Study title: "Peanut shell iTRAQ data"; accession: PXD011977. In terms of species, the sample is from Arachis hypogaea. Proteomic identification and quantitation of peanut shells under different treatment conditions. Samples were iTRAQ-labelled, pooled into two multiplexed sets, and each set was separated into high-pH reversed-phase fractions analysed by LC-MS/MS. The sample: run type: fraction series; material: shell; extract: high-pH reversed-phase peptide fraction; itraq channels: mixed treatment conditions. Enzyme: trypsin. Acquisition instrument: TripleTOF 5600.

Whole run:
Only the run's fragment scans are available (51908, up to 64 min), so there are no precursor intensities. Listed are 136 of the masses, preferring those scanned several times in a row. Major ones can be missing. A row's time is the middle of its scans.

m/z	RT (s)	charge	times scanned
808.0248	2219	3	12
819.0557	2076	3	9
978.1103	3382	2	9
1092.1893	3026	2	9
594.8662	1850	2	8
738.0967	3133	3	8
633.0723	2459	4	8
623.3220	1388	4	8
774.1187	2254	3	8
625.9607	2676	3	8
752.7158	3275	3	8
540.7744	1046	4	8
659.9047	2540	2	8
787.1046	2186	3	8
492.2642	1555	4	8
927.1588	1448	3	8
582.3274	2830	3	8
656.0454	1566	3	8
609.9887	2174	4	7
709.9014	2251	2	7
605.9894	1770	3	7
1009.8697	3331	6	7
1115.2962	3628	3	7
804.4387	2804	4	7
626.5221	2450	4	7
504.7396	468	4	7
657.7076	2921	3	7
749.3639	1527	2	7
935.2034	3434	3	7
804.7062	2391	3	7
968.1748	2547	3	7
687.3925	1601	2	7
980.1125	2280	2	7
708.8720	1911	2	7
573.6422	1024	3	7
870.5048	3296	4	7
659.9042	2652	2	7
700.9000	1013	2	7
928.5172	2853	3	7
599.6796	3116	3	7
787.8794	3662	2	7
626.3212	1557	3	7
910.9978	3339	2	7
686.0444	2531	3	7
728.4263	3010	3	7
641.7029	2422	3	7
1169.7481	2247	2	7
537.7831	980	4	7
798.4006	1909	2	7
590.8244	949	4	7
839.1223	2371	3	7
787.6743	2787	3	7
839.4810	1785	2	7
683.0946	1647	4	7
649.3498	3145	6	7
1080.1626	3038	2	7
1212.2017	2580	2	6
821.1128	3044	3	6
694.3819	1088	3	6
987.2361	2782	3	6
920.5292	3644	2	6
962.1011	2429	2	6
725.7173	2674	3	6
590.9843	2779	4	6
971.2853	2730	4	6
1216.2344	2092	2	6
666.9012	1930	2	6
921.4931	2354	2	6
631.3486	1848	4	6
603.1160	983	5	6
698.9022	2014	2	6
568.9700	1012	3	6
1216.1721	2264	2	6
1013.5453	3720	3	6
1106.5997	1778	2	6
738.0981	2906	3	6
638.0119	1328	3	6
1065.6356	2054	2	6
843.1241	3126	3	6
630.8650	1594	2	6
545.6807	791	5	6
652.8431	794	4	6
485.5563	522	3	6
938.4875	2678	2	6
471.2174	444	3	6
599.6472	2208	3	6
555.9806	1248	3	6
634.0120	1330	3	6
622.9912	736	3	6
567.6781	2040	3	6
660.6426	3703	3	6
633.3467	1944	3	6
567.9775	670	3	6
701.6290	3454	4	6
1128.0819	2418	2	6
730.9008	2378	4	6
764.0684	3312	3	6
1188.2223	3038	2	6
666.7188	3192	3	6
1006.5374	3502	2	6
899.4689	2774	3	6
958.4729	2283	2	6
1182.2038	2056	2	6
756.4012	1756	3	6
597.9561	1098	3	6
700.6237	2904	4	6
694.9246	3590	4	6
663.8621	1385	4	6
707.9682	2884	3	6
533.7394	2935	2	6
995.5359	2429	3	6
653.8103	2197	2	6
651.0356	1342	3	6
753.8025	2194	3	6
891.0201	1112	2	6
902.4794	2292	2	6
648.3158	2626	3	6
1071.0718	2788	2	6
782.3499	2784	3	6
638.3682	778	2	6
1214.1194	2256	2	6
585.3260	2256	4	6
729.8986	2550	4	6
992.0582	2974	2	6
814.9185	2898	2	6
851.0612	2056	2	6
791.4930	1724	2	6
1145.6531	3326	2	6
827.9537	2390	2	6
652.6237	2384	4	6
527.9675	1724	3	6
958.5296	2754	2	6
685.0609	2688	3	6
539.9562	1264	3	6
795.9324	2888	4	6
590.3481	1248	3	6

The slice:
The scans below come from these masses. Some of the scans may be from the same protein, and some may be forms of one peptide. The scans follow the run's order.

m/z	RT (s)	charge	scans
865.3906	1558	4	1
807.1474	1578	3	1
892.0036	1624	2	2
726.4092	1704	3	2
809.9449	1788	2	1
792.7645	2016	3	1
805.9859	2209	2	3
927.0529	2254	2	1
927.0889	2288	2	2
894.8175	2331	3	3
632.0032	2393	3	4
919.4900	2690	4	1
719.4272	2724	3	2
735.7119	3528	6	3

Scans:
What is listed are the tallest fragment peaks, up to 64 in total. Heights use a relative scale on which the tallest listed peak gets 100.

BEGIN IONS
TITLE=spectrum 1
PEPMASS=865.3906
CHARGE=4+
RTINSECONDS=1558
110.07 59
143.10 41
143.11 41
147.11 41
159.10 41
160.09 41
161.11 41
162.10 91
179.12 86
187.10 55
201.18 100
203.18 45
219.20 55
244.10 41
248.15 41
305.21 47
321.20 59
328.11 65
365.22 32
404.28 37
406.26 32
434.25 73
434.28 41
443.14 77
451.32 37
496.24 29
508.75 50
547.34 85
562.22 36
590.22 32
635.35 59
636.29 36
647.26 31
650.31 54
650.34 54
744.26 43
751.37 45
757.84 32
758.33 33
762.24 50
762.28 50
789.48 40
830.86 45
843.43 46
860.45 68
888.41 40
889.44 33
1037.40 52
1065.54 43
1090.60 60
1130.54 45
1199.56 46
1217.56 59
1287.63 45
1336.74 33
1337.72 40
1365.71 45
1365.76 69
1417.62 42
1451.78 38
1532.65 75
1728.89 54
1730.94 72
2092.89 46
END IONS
Annotation: 406.26 -> b1 +(itraq8)-T; 650.34 -> b3 +ED; 751.37 -> b4 +T; 508.75 -> b6²⁺ +HQ; 1130.54 -> b7 +N; 1217.56 -> b8 +S; 1532.65 -> b11 +AED; 830.86 -> b12²⁺ +Q; 1199.56 -> b8-H2O; 636.29 -> b9-NH3²⁺; 757.84 -> b11-H2O²⁺; 758.33 -> b11-NH3²⁺; 1417.62 -> b23-NH3²⁺; 328.11 -> internal PDD; 443.14 -> internal PDDD; 110.07 -> immonium H; 305.21 -> whole tag
Possible identities:
1) (itraq8)-TEDTHQNSAEDQSTQDIPDDDFGDFQAAG: 90%
Source protein: NECAP PHear domain-containing protein (Ahy_B02g057804, A0A445ACZ6)

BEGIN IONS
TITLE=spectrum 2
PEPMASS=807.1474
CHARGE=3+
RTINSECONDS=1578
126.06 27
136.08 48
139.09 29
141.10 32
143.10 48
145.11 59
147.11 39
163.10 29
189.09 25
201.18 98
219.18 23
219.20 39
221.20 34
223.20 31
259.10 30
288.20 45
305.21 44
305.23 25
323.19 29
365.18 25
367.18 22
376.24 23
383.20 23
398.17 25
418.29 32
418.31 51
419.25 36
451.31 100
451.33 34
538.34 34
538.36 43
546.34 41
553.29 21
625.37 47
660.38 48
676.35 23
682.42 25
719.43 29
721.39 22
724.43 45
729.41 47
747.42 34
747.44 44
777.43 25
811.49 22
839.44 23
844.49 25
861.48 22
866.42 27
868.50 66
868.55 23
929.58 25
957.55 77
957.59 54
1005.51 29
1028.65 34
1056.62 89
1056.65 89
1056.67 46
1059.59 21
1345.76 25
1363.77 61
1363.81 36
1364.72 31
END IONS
Annotation: 451.31 -> y1 +K(itraq8); 538.36 -> y2 +S; 811.49 -> y5 +SVS; 868.50 -> y6 +G; 1363.77 -> y11; 747.44 -> b4; 844.49 -> b5 +P; 957.55 -> b6 +L; 1056.65 -> b7 +V; 1345.76 -> y11-H2O; 729.41 -> b4-H2O; 1028.65 -> a7
Possible identities:
1) (itraq8)-LQNSPLVPPSTLGSVSSK(itraq8): 90%
Source protein: Alpha/beta hydrolase fold-3 domain-containing protein (Ahy_B05g078591, A0A444Z7H0)

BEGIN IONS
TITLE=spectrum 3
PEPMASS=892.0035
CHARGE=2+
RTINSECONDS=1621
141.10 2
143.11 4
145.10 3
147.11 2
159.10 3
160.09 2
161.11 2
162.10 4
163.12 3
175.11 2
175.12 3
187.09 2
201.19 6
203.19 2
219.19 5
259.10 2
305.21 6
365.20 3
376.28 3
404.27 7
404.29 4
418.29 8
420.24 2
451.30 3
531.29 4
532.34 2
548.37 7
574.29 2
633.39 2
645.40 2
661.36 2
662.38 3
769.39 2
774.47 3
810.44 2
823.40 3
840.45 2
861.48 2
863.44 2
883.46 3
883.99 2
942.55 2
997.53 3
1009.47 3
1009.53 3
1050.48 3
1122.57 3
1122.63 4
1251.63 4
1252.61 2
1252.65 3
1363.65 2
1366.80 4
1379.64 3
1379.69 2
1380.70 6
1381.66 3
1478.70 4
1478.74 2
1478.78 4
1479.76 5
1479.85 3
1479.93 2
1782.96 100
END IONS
Annotation: 531.29 -> y4; 823.40 -> y6 +YE; 1122.57 -> y9 +LSV; 1251.63 -> y10 +E; 1379.69 -> y11 +Q; 532.34 -> b2 +(itraq8)-VQ; 774.47 -> b4 +EL; 1252.65 -> b8; 942.55 -> b6-H2O; 633.39 -> a3; 883.46 -> precursor-NH3²⁺; 1782.96 -> precursor; 305.21 -> whole tag
Possible identities:
1) (itraq8)-VQELSVYEINER: 90%
Source protein: allene-oxide cyclase (Ahy_Scaffold8g108482, A0A444WNM3)

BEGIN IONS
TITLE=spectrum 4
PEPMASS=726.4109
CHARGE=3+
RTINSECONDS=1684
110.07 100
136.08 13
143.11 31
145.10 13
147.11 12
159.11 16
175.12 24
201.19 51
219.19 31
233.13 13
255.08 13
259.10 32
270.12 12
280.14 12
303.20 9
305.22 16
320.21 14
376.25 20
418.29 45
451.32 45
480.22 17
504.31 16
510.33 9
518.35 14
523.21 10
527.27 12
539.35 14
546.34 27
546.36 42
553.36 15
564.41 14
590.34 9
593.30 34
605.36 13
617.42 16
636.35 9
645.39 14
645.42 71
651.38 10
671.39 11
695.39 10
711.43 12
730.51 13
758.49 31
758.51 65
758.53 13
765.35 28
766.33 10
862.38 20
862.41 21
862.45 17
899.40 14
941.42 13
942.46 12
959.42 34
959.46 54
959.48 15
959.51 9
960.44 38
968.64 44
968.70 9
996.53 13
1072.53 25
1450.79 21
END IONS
Annotation: 175.12 -> y1 +R; 593.30 -> y5; 765.35 -> y7 +GD; 862.38 -> y8 +P; 959.46 -> y9 +P; 480.22 -> y9²⁺; 1072.53 -> y10 +L; 418.29 -> b1 +(itraq8)-I; 546.36 -> b2 +Q; 645.42 -> b3 +V; 758.51 -> b4 +I; 968.64 -> b6 +PL; 553.36 -> b7²⁺ +H; 941.42 -> y9-H2O; 518.35 -> a2; 617.42 -> a3; 110.07 -> immonium H
Possible identities:
1) (itraq8)-IQVIPLHLPPGDTSTER: 99%
Source protein: Major facilitator superfamily (MFS) profile domain-containing protein (Ahy_A06g030758, A0A445CXA7)

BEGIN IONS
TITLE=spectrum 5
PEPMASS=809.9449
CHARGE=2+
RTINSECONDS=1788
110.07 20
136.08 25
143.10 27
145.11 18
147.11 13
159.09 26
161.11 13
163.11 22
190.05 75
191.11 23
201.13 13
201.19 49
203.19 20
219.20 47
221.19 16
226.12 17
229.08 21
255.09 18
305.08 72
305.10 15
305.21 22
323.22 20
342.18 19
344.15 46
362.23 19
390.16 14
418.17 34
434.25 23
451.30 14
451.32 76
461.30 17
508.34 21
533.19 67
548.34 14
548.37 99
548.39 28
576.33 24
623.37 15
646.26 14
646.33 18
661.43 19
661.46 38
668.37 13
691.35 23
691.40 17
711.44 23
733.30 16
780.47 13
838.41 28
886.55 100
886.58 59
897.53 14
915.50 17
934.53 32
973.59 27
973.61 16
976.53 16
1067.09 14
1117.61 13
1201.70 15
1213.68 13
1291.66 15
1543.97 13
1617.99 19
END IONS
Annotation: 451.32 -> y1 +K(itraq8); 548.37 -> y2 +P; 661.46 -> y3 +L; 886.58 -> y5 +PQ; 973.59 -> y6 +S; 1201.70 -> y8 +DL; 190.05 -> b1 +(ac)-M(ox); 305.08 -> b2 +D; 418.17 -> b3 +L; 533.19 -> b4 +D; 733.30 -> b6 +LS; 390.16 -> a3; 344.15 -> internal DLD
Possible identities:
1) (ac)-M(ox)DLDLSPQLPK(itraq8): 99%
Source protein: Cupin type-1 domain-containing protein (Ahy_B08g094160, A0A444Y8A4)

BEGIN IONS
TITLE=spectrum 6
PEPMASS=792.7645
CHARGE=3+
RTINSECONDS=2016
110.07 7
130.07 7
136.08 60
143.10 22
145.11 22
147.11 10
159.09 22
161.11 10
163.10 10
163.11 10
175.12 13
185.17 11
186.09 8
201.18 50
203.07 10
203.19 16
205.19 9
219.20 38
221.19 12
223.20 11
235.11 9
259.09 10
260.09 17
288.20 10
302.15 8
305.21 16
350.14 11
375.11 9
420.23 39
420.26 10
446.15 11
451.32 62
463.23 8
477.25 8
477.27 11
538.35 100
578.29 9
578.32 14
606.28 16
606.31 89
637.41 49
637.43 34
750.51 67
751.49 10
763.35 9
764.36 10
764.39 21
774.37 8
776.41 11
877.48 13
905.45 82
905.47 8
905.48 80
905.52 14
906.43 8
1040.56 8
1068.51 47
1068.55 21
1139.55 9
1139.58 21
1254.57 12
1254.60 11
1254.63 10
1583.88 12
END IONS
Annotation: 451.32 -> y1 +K(itraq8); 538.35 -> y2 +S; 637.41 -> y3 +V; 750.51 -> y4 +I; 420.23 -> b1 +(itraq8)-D; 477.25 -> b2 +G; 606.31 -> b3 +E; 905.47 -> b5 +WL; 1139.58 -> b7 +YA; 1254.60 -> b8 +D; 877.48 -> y13-NH3²⁺; 774.37 -> b4-H2O; 578.32 -> a3; 235.11 -> internal YA; 463.23 -> internal WLY; 136.08 -> immonium Y; 159.09 -> immonium W
Possible identities:
1) (itraq8)-DGEWLYADSDGIIVSK(itraq8): 99%
Source protein: 4-hydroxy-4-methyl-2-oxoglutarate aldolase (Ahy_A10g050953, A0A445BAZ4)

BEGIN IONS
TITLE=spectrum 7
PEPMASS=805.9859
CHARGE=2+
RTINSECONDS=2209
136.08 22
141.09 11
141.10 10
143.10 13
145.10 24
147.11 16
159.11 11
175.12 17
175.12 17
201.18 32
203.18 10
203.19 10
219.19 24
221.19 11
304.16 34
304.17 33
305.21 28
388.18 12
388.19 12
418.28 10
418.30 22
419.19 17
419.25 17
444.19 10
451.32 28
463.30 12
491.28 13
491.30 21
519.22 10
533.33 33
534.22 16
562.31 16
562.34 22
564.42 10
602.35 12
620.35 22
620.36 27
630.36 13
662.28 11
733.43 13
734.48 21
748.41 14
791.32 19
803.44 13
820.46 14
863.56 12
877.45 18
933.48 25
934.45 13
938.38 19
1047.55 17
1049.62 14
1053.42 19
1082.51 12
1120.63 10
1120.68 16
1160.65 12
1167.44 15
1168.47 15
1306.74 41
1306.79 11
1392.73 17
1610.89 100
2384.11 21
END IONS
Annotation: 451.32 -> y1 +K(itraq8); 863.56 -> y5; 1049.62 -> y6 +W; 1120.68 -> y7 +A; 491.30 -> b1 +(itraq8)-W; 562.34 -> b2 +A; 748.41 -> b3 +W; 877.45 -> b4 +E; 934.45 -> b5 +G; 1047.55 -> b6 +I; 1160.65 -> b7 +L; 463.30 -> a1; 305.21 -> whole tag
Possible identities:
1) (itraq8)-WAWEGILK(itraq8): 99%
Source protein: NECAP PHear domain-containing protein (Ahy_B02g057804, A0A445ACZ6)

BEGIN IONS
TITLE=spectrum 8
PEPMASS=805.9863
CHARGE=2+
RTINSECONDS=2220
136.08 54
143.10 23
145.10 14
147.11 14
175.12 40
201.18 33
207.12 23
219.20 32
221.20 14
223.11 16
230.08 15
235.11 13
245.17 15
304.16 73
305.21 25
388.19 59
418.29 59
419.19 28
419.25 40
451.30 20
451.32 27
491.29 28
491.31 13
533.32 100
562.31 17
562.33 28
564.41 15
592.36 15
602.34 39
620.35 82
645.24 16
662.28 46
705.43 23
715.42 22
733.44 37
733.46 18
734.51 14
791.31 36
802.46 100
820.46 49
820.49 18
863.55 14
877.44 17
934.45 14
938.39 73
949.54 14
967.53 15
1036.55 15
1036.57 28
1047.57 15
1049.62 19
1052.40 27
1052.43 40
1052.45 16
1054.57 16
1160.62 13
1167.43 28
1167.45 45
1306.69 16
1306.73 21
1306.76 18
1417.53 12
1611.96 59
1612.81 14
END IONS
Same precursor as scan 7 and at about the same time. Shared peaks include that scan's b1, b2, b4, b6, y1, y5 and y6.
Annotation: 451.32 -> y1 +K(itraq8); 564.41 -> y2 +L; 734.51 -> y4 +GI; 863.55 -> y5 +E; 1049.62 -> y6 +W; 491.29 -> b1 +(itraq8)-W; 562.33 -> b2 +A; 877.44 -> b4 +WE; 1047.57 -> b6 +GI; 1160.62 -> b7 +L; 305.21 -> whole tag
Possible identities:
1) (itraq8)-WAWEGILK(itraq8): 90%
Source protein: NECAP PHear domain-containing protein (Ahy_B02g057804, A0A445ACZ6)

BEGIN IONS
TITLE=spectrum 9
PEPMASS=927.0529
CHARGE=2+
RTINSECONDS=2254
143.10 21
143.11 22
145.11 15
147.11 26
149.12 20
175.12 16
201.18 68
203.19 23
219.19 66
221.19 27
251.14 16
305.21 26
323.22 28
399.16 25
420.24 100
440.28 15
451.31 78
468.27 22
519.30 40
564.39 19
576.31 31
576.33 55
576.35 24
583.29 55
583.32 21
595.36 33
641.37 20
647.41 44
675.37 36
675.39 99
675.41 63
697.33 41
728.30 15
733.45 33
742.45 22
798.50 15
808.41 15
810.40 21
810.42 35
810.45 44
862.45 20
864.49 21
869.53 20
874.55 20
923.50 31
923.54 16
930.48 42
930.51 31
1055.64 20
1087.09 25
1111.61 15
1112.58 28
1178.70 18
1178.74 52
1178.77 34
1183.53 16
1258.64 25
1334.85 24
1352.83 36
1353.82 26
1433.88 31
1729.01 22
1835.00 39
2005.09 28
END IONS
Annotation: 451.31 -> y1 +K(itraq8); 564.39 -> y2 +L; 798.50 -> y4 +FS; 869.53 -> y5 +A; 1178.74 -> y8 +PLV; 1334.85 -> y10 +GV; 1433.88 -> y11 +V; 420.24 -> b1 +(itraq8)-D; 519.30 -> b2 +V; 576.33 -> b3 +G; 675.39 -> b4 +V; 1055.64 -> b8; 305.21 -> whole tag
Possible identities:
1) (itraq8)-DVGVPLVAFSLK(itraq8): 99%
Source protein: a variant or close relative of Glutamate decarboxylase (Ahy_A03g011260, A0A445DQ85)

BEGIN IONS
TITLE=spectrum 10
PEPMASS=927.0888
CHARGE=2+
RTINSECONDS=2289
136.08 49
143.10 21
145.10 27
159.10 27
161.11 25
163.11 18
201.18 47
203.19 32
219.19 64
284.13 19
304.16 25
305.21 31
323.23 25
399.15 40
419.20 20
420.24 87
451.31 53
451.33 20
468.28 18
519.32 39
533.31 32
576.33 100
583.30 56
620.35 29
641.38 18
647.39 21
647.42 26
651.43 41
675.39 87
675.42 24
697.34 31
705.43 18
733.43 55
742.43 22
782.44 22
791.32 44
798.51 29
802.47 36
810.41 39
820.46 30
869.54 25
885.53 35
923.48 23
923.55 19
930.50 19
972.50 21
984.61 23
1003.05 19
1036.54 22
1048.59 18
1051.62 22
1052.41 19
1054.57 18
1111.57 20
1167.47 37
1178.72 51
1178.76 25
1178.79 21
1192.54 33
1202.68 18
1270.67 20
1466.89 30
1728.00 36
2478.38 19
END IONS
Same precursor as scan 9. The peaks in common include scan 9's b1, b3, b4, y4, y5 and y8.
Annotation: 451.33 -> y1 +K(itraq8); 651.43 -> y3 +SL; 798.51 -> y4 +F; 869.54 -> y5 +A; 1178.76 -> y8 +PLV; 420.24 -> b1 +(itraq8)-D; 519.32 -> b2 +V; 576.33 -> b3 +G; 675.39 -> b4 +V; 885.53 -> b6 +PL; 984.61 -> b7 +V
Possible identities:
1) (itraq8)-DVGVPLVAFSLK(itraq8): 99%
Source protein: a variant or close relative of Glutamate decarboxylase (Ahy_A03g011260, A0A445DQ85)

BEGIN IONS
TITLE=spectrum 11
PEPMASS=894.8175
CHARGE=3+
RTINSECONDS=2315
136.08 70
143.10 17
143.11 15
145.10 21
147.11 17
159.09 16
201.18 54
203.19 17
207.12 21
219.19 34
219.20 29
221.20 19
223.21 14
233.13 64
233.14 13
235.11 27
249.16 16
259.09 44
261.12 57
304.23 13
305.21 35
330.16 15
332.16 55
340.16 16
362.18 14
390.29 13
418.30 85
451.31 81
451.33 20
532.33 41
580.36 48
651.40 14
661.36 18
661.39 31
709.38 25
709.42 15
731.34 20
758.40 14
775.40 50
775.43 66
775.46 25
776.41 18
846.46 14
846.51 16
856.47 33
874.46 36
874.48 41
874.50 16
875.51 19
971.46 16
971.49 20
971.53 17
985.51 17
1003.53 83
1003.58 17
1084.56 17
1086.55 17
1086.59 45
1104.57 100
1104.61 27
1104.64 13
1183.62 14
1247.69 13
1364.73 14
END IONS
Annotation: 451.31 -> y1 +K(itraq8); 580.36 -> y2 +E; 856.47 -> y4 +FE; 971.49 -> y5 +D; 1084.56 -> y6 +L; 418.30 -> b1 +(itraq8)-I; 532.33 -> b2 +N; 661.39 -> b3 +E; 775.43 -> b4 +N; 874.50 -> b5 +V; 1003.53 -> b6 +E; 1104.57 -> b7 +T; 1364.73 -> b9 +PY; 758.40 -> b4-NH3; 985.51 -> b6-H2O; 1086.59 -> b7-H2O; 1183.62 -> b8-H2O; 390.29 -> a1; 233.13 -> internal PY-CO; 235.11 -> internal YA; 259.09 -> internal EE; 261.12 -> internal PY; 332.16 -> internal PYA; 136.08 -> immonium Y; 305.21 -> whole tag
Possible identities:
1) (itraq8)-INENVETPYAYLDFEEK(itraq8): 99%
Source protein: Bet v I/Major latex protein domain-containing protein (Ahy_A07g031759, A0A445C4V2)

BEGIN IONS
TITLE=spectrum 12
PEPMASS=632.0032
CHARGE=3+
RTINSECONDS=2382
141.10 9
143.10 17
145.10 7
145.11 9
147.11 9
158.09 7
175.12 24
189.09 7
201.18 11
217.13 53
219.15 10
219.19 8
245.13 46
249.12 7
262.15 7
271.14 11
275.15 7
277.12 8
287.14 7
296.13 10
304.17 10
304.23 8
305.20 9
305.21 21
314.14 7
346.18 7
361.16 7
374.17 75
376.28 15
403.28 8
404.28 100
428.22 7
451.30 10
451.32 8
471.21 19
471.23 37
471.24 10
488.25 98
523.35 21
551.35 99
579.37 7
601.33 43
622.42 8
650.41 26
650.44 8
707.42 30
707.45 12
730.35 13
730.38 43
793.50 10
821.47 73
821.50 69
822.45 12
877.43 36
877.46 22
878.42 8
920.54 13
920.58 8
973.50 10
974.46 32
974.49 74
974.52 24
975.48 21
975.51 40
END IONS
Annotation: 175.12 -> y1 +R; 304.17 -> y2 +E; 488.25 -> y4 +PS; 601.33 -> y5 +I; 730.38 -> y6 +E; 877.43 -> y7 +F; 974.49 -> y8 +P; 404.28 -> b1 +(itraq8)-V; 551.35 -> b2 +F; 650.41 -> b3 +V; 707.45 -> b4 +G; 821.50 -> b5 +N; 920.54 -> b6 +V; 158.09 -> y1-NH3; 287.14 -> y2-NH3; 471.23 -> y4-NH3; 376.28 -> a1; 523.35 -> a2; 622.42 -> a3; 217.13 -> internal PF-CO; 245.13 -> internal PF; 271.14 -> internal VGN; 305.21 -> whole tag
Possible identities:
1) (itraq8)-VFVGNVPFEIPSER: 99%
Source protein: RRM domain-containing protein (Ahy_B03g063115, A0A444ZWB2)

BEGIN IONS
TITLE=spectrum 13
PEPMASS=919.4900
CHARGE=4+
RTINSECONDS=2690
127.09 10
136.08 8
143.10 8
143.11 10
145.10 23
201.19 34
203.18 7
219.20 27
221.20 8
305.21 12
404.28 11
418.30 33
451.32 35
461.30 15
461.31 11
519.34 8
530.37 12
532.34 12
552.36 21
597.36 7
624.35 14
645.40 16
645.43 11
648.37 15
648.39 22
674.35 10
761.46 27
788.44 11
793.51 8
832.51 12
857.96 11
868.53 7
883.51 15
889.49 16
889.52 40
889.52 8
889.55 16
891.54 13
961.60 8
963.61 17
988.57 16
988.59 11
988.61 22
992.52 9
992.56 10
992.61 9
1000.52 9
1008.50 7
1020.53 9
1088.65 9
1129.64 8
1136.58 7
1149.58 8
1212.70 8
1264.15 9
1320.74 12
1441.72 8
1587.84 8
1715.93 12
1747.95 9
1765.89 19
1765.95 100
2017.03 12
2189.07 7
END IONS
Annotation: none made
Possible identities: unidentified

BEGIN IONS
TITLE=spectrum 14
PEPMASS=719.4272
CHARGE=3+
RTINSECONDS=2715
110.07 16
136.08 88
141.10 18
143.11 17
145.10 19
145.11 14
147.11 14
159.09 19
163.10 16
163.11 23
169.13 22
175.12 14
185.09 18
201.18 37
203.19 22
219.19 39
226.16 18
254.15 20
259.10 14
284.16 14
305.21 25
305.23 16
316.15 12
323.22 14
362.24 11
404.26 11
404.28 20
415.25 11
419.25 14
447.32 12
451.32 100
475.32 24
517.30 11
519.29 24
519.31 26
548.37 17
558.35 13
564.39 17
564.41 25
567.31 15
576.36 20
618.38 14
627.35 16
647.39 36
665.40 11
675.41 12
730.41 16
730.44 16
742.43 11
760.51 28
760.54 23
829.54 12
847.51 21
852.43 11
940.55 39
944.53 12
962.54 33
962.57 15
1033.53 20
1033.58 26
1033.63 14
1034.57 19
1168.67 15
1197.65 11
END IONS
Annotation: 451.32 -> y1 +K(itraq8); 226.16 -> y1²⁺; 564.41 -> y2 +I; 362.24 -> b1 +(itraq8)-G; 475.32 -> b2 +L; 576.36 -> b3 +T; 647.39 -> b4 +A; 847.51 -> b6 +TV; 962.54 -> b7 +D; 1033.58 -> b8 +A; 829.54 -> y5-H2O; 558.35 -> b3-H2O; 730.44 -> b5-H2O; 944.53 -> b7-H2O; 447.32 -> a2; 548.37 -> a3; 316.15 -> internal TVD; 136.08 -> immonium Y
Possible identities:
1) (itraq8)-GLTATVDAYLSPVIK(itraq8): 99%
Source protein: 5-oxoprolinase (Ahy_A10g050848, A0A445BAM1)

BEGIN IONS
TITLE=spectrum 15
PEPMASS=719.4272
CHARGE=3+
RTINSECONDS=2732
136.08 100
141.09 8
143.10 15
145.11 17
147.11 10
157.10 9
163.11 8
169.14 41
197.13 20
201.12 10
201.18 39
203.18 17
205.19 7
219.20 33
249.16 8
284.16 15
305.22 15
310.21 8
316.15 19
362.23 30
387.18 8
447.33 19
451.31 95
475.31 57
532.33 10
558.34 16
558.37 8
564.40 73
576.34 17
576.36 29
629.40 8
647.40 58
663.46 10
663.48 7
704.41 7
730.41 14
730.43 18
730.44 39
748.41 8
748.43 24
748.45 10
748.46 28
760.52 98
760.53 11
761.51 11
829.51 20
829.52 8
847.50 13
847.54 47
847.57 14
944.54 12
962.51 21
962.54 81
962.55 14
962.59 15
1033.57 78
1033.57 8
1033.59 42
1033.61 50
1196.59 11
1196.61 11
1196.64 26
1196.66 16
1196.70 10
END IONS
Same precursor as scan 14 and at about the same time. The peaks in common include scan 14's b1, b2, b3, b4, b7, b8, y1 and y2.
Annotation: 451.31 -> y1 +K(itraq8); 564.40 -> y2 +I; 663.48 -> y3 +V; 760.52 -> y4 +P; 847.54 -> y5 +S; 362.23 -> b1 +(itraq8)-G; 475.31 -> b2 +L; 576.36 -> b3 +T; 647.40 -> b4 +A; 748.45 -> b5 +T; 962.55 -> b7 +VD; 1033.59 -> b8 +A; 1196.66 -> b9 +Y; 558.34 -> b3-H2O; 629.40 -> b4-H2O; 730.44 -> b5-H2O; 829.51 -> b6-H2O; 944.54 -> b7-H2O; 447.33 -> a2; 201.12 -> internal TV; 310.21 -> internal PVI; 387.18 -> internal ATVD; 136.08 -> immonium Y
Possible identities:
1) (itraq8)-GLTATVDAYLSPVIK(itraq8): 99%
Source protein: 5-oxoprolinase (Ahy_A10g050848, A0A445BAM1)

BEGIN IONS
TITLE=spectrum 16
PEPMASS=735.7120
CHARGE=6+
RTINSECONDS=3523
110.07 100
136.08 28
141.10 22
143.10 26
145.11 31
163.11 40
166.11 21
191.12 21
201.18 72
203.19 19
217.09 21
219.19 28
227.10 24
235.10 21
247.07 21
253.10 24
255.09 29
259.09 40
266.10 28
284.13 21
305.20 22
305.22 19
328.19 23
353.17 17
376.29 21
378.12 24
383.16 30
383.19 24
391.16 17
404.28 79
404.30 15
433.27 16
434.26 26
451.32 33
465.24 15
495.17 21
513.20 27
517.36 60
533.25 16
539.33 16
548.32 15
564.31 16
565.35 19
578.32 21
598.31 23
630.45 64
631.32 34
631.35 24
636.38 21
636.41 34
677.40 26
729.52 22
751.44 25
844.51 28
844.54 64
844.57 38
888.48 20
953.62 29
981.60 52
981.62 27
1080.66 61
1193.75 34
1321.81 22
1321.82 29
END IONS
Annotation: 451.32 -> y1 +K(itraq8); 636.41 -> y4 +AGG; 751.44 -> y5 +N(deam); 888.48 -> y6 +H; 404.28 -> b1 +(itraq8)-V; 517.36 -> b2 +I; 630.45 -> b3 +I; 729.52 -> b4 +V; 844.54 -> b5 +D; 981.60 -> b6 +H; 1080.66 -> b7 +V; 1193.75 -> b8 +L; 1321.82 -> b9 +Q; 376.29 -> a1; 284.13 -> internal PEG; 328.19 -> internal IVD; 465.24 -> internal IVDH; 110.07 -> immonium H
Possible identities:
1) (itraq8)-VIIVDHVLQPEGNDLFDDTGFAFDMMLLAHN(deam)AGGK(itraq8): 80%
2) something unlisted: 20%
Source protein: O-methyltransferase domain-containing protein (Ahy_B08g093550, A0A444Y6D7), if the peptide is right

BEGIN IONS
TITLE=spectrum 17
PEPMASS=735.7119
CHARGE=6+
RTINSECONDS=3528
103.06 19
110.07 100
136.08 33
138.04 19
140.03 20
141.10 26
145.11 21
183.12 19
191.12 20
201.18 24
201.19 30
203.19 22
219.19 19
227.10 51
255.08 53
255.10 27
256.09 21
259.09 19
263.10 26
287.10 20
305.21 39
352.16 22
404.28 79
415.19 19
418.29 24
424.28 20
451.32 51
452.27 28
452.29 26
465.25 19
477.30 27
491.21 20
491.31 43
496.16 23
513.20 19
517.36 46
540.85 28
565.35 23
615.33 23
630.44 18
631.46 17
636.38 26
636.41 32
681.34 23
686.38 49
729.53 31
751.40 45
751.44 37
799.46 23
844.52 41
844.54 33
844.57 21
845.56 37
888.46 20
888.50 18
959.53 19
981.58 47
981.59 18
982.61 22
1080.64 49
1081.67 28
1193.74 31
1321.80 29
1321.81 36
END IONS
Annotation: 451.32 -> y1 +K(itraq8); 565.35 -> y3 +GG; 636.41 -> y4 +A; 751.44 -> y5 +N(deam); 888.50 -> y6 +H; 959.53 -> y7 +A; 404.28 -> b1 +(itraq8)-V; 517.36 -> b2 +I; 630.44 -> b3 +I; 729.53 -> b4 +V; 844.54 -> b5 +D; 981.59 -> b6 +H; 491.31 -> b6²⁺; 540.85 -> b7²⁺ +V; 1193.74 -> b8 +L; 1321.81 -> b9 +Q; 287.10 -> internal GND; 352.16 -> internal VDH; 110.07 -> immonium H
Possible identities:
1) (itraq8)-VIIVDHVLQPEGNDLFDDTGFAFDMMLLAHN(deam)AGGK(itraq8): 90%
Source protein: O-methyltransferase domain-containing protein (Ahy_B08g093550, A0A444Y6D7)

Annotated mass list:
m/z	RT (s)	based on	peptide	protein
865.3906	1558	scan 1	(itraq8)-TEDTHQNSAEDQSTQDIPDDDFGDFQAAG	NECAP PHear domain-containing protein (A0A445ACZ6)
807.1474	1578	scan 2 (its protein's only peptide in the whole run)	(itraq8)-LQNSPLVPPSTLGSVSSK(itraq8)	Alpha/beta hydrolase fold-3 domain-containing protein (A0A444Z7H0) (rests on one peptide)
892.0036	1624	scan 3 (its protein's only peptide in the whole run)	(itraq8)-VQELSVYEINER	allene-oxide cyclase (A0A444WNM3) (rests on one peptide)
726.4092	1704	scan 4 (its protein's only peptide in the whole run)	(itraq8)-IQVIPLHLPPGDTSTER	Major facilitator superfamily (MFS) profile domain-containing protein (A0A445CXA7) (rests on one peptide)
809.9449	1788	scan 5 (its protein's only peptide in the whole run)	(ac)-M(ox)DLDLSPQLPK(itraq8)	Cupin type-1 domain-containing protein (A0A444Y8A4) (rests on one peptide)
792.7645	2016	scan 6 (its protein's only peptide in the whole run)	(itraq8)-DGEWLYADSDGIIVSK(itraq8)	4-hydroxy-4-methyl-2-oxoglutarate aldolase (A0A445BAZ4) (rests on one peptide)
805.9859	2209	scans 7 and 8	(itraq8)-WAWEGILK(itraq8)	NECAP PHear domain-containing protein (A0A445ACZ6)
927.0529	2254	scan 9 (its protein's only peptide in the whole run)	(itraq8)-DVGVPLVAFSLK(itraq8)	a variant or close relative of Glutamate decarboxylase (A0A445DQ85) (rests on one peptide)
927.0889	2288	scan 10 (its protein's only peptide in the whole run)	(itraq8)-DVGVPLVAFSLK(itraq8)	a variant or close relative of Glutamate decarboxylase (A0A445DQ85) (rests on one peptide)
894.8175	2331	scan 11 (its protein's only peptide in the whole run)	(itraq8)-INENVETPYAYLDFEEK(itraq8)	Bet v I/Major latex protein domain-containing protein (A0A445C4V2) (rests on one peptide)
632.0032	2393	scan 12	(itraq8)-VFVGNVPFEIPSER	RRM domain-containing protein (A0A444ZWB2)
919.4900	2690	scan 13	unknown	-
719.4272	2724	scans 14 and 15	(itraq8)-GLTATVDAYLSPVIK(itraq8)	5-oxoprolinase (A0A445BAM1)
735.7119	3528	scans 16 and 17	(itraq8)-VIIVDHVLQPEGNDLFDDTGFAFDMMLLAHN(deam)AGGK(itraq8)	O-methyltransferase domain-containing protein (A0A444Y6D7)

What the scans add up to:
- Scans 1, 7 and 8: 2 peptides of NECAP PHear domain-containing protein (Ahy_B02g057804, A0A445ACZ6). These scans cover residues 79-86 and 301-329 of its 329 residues.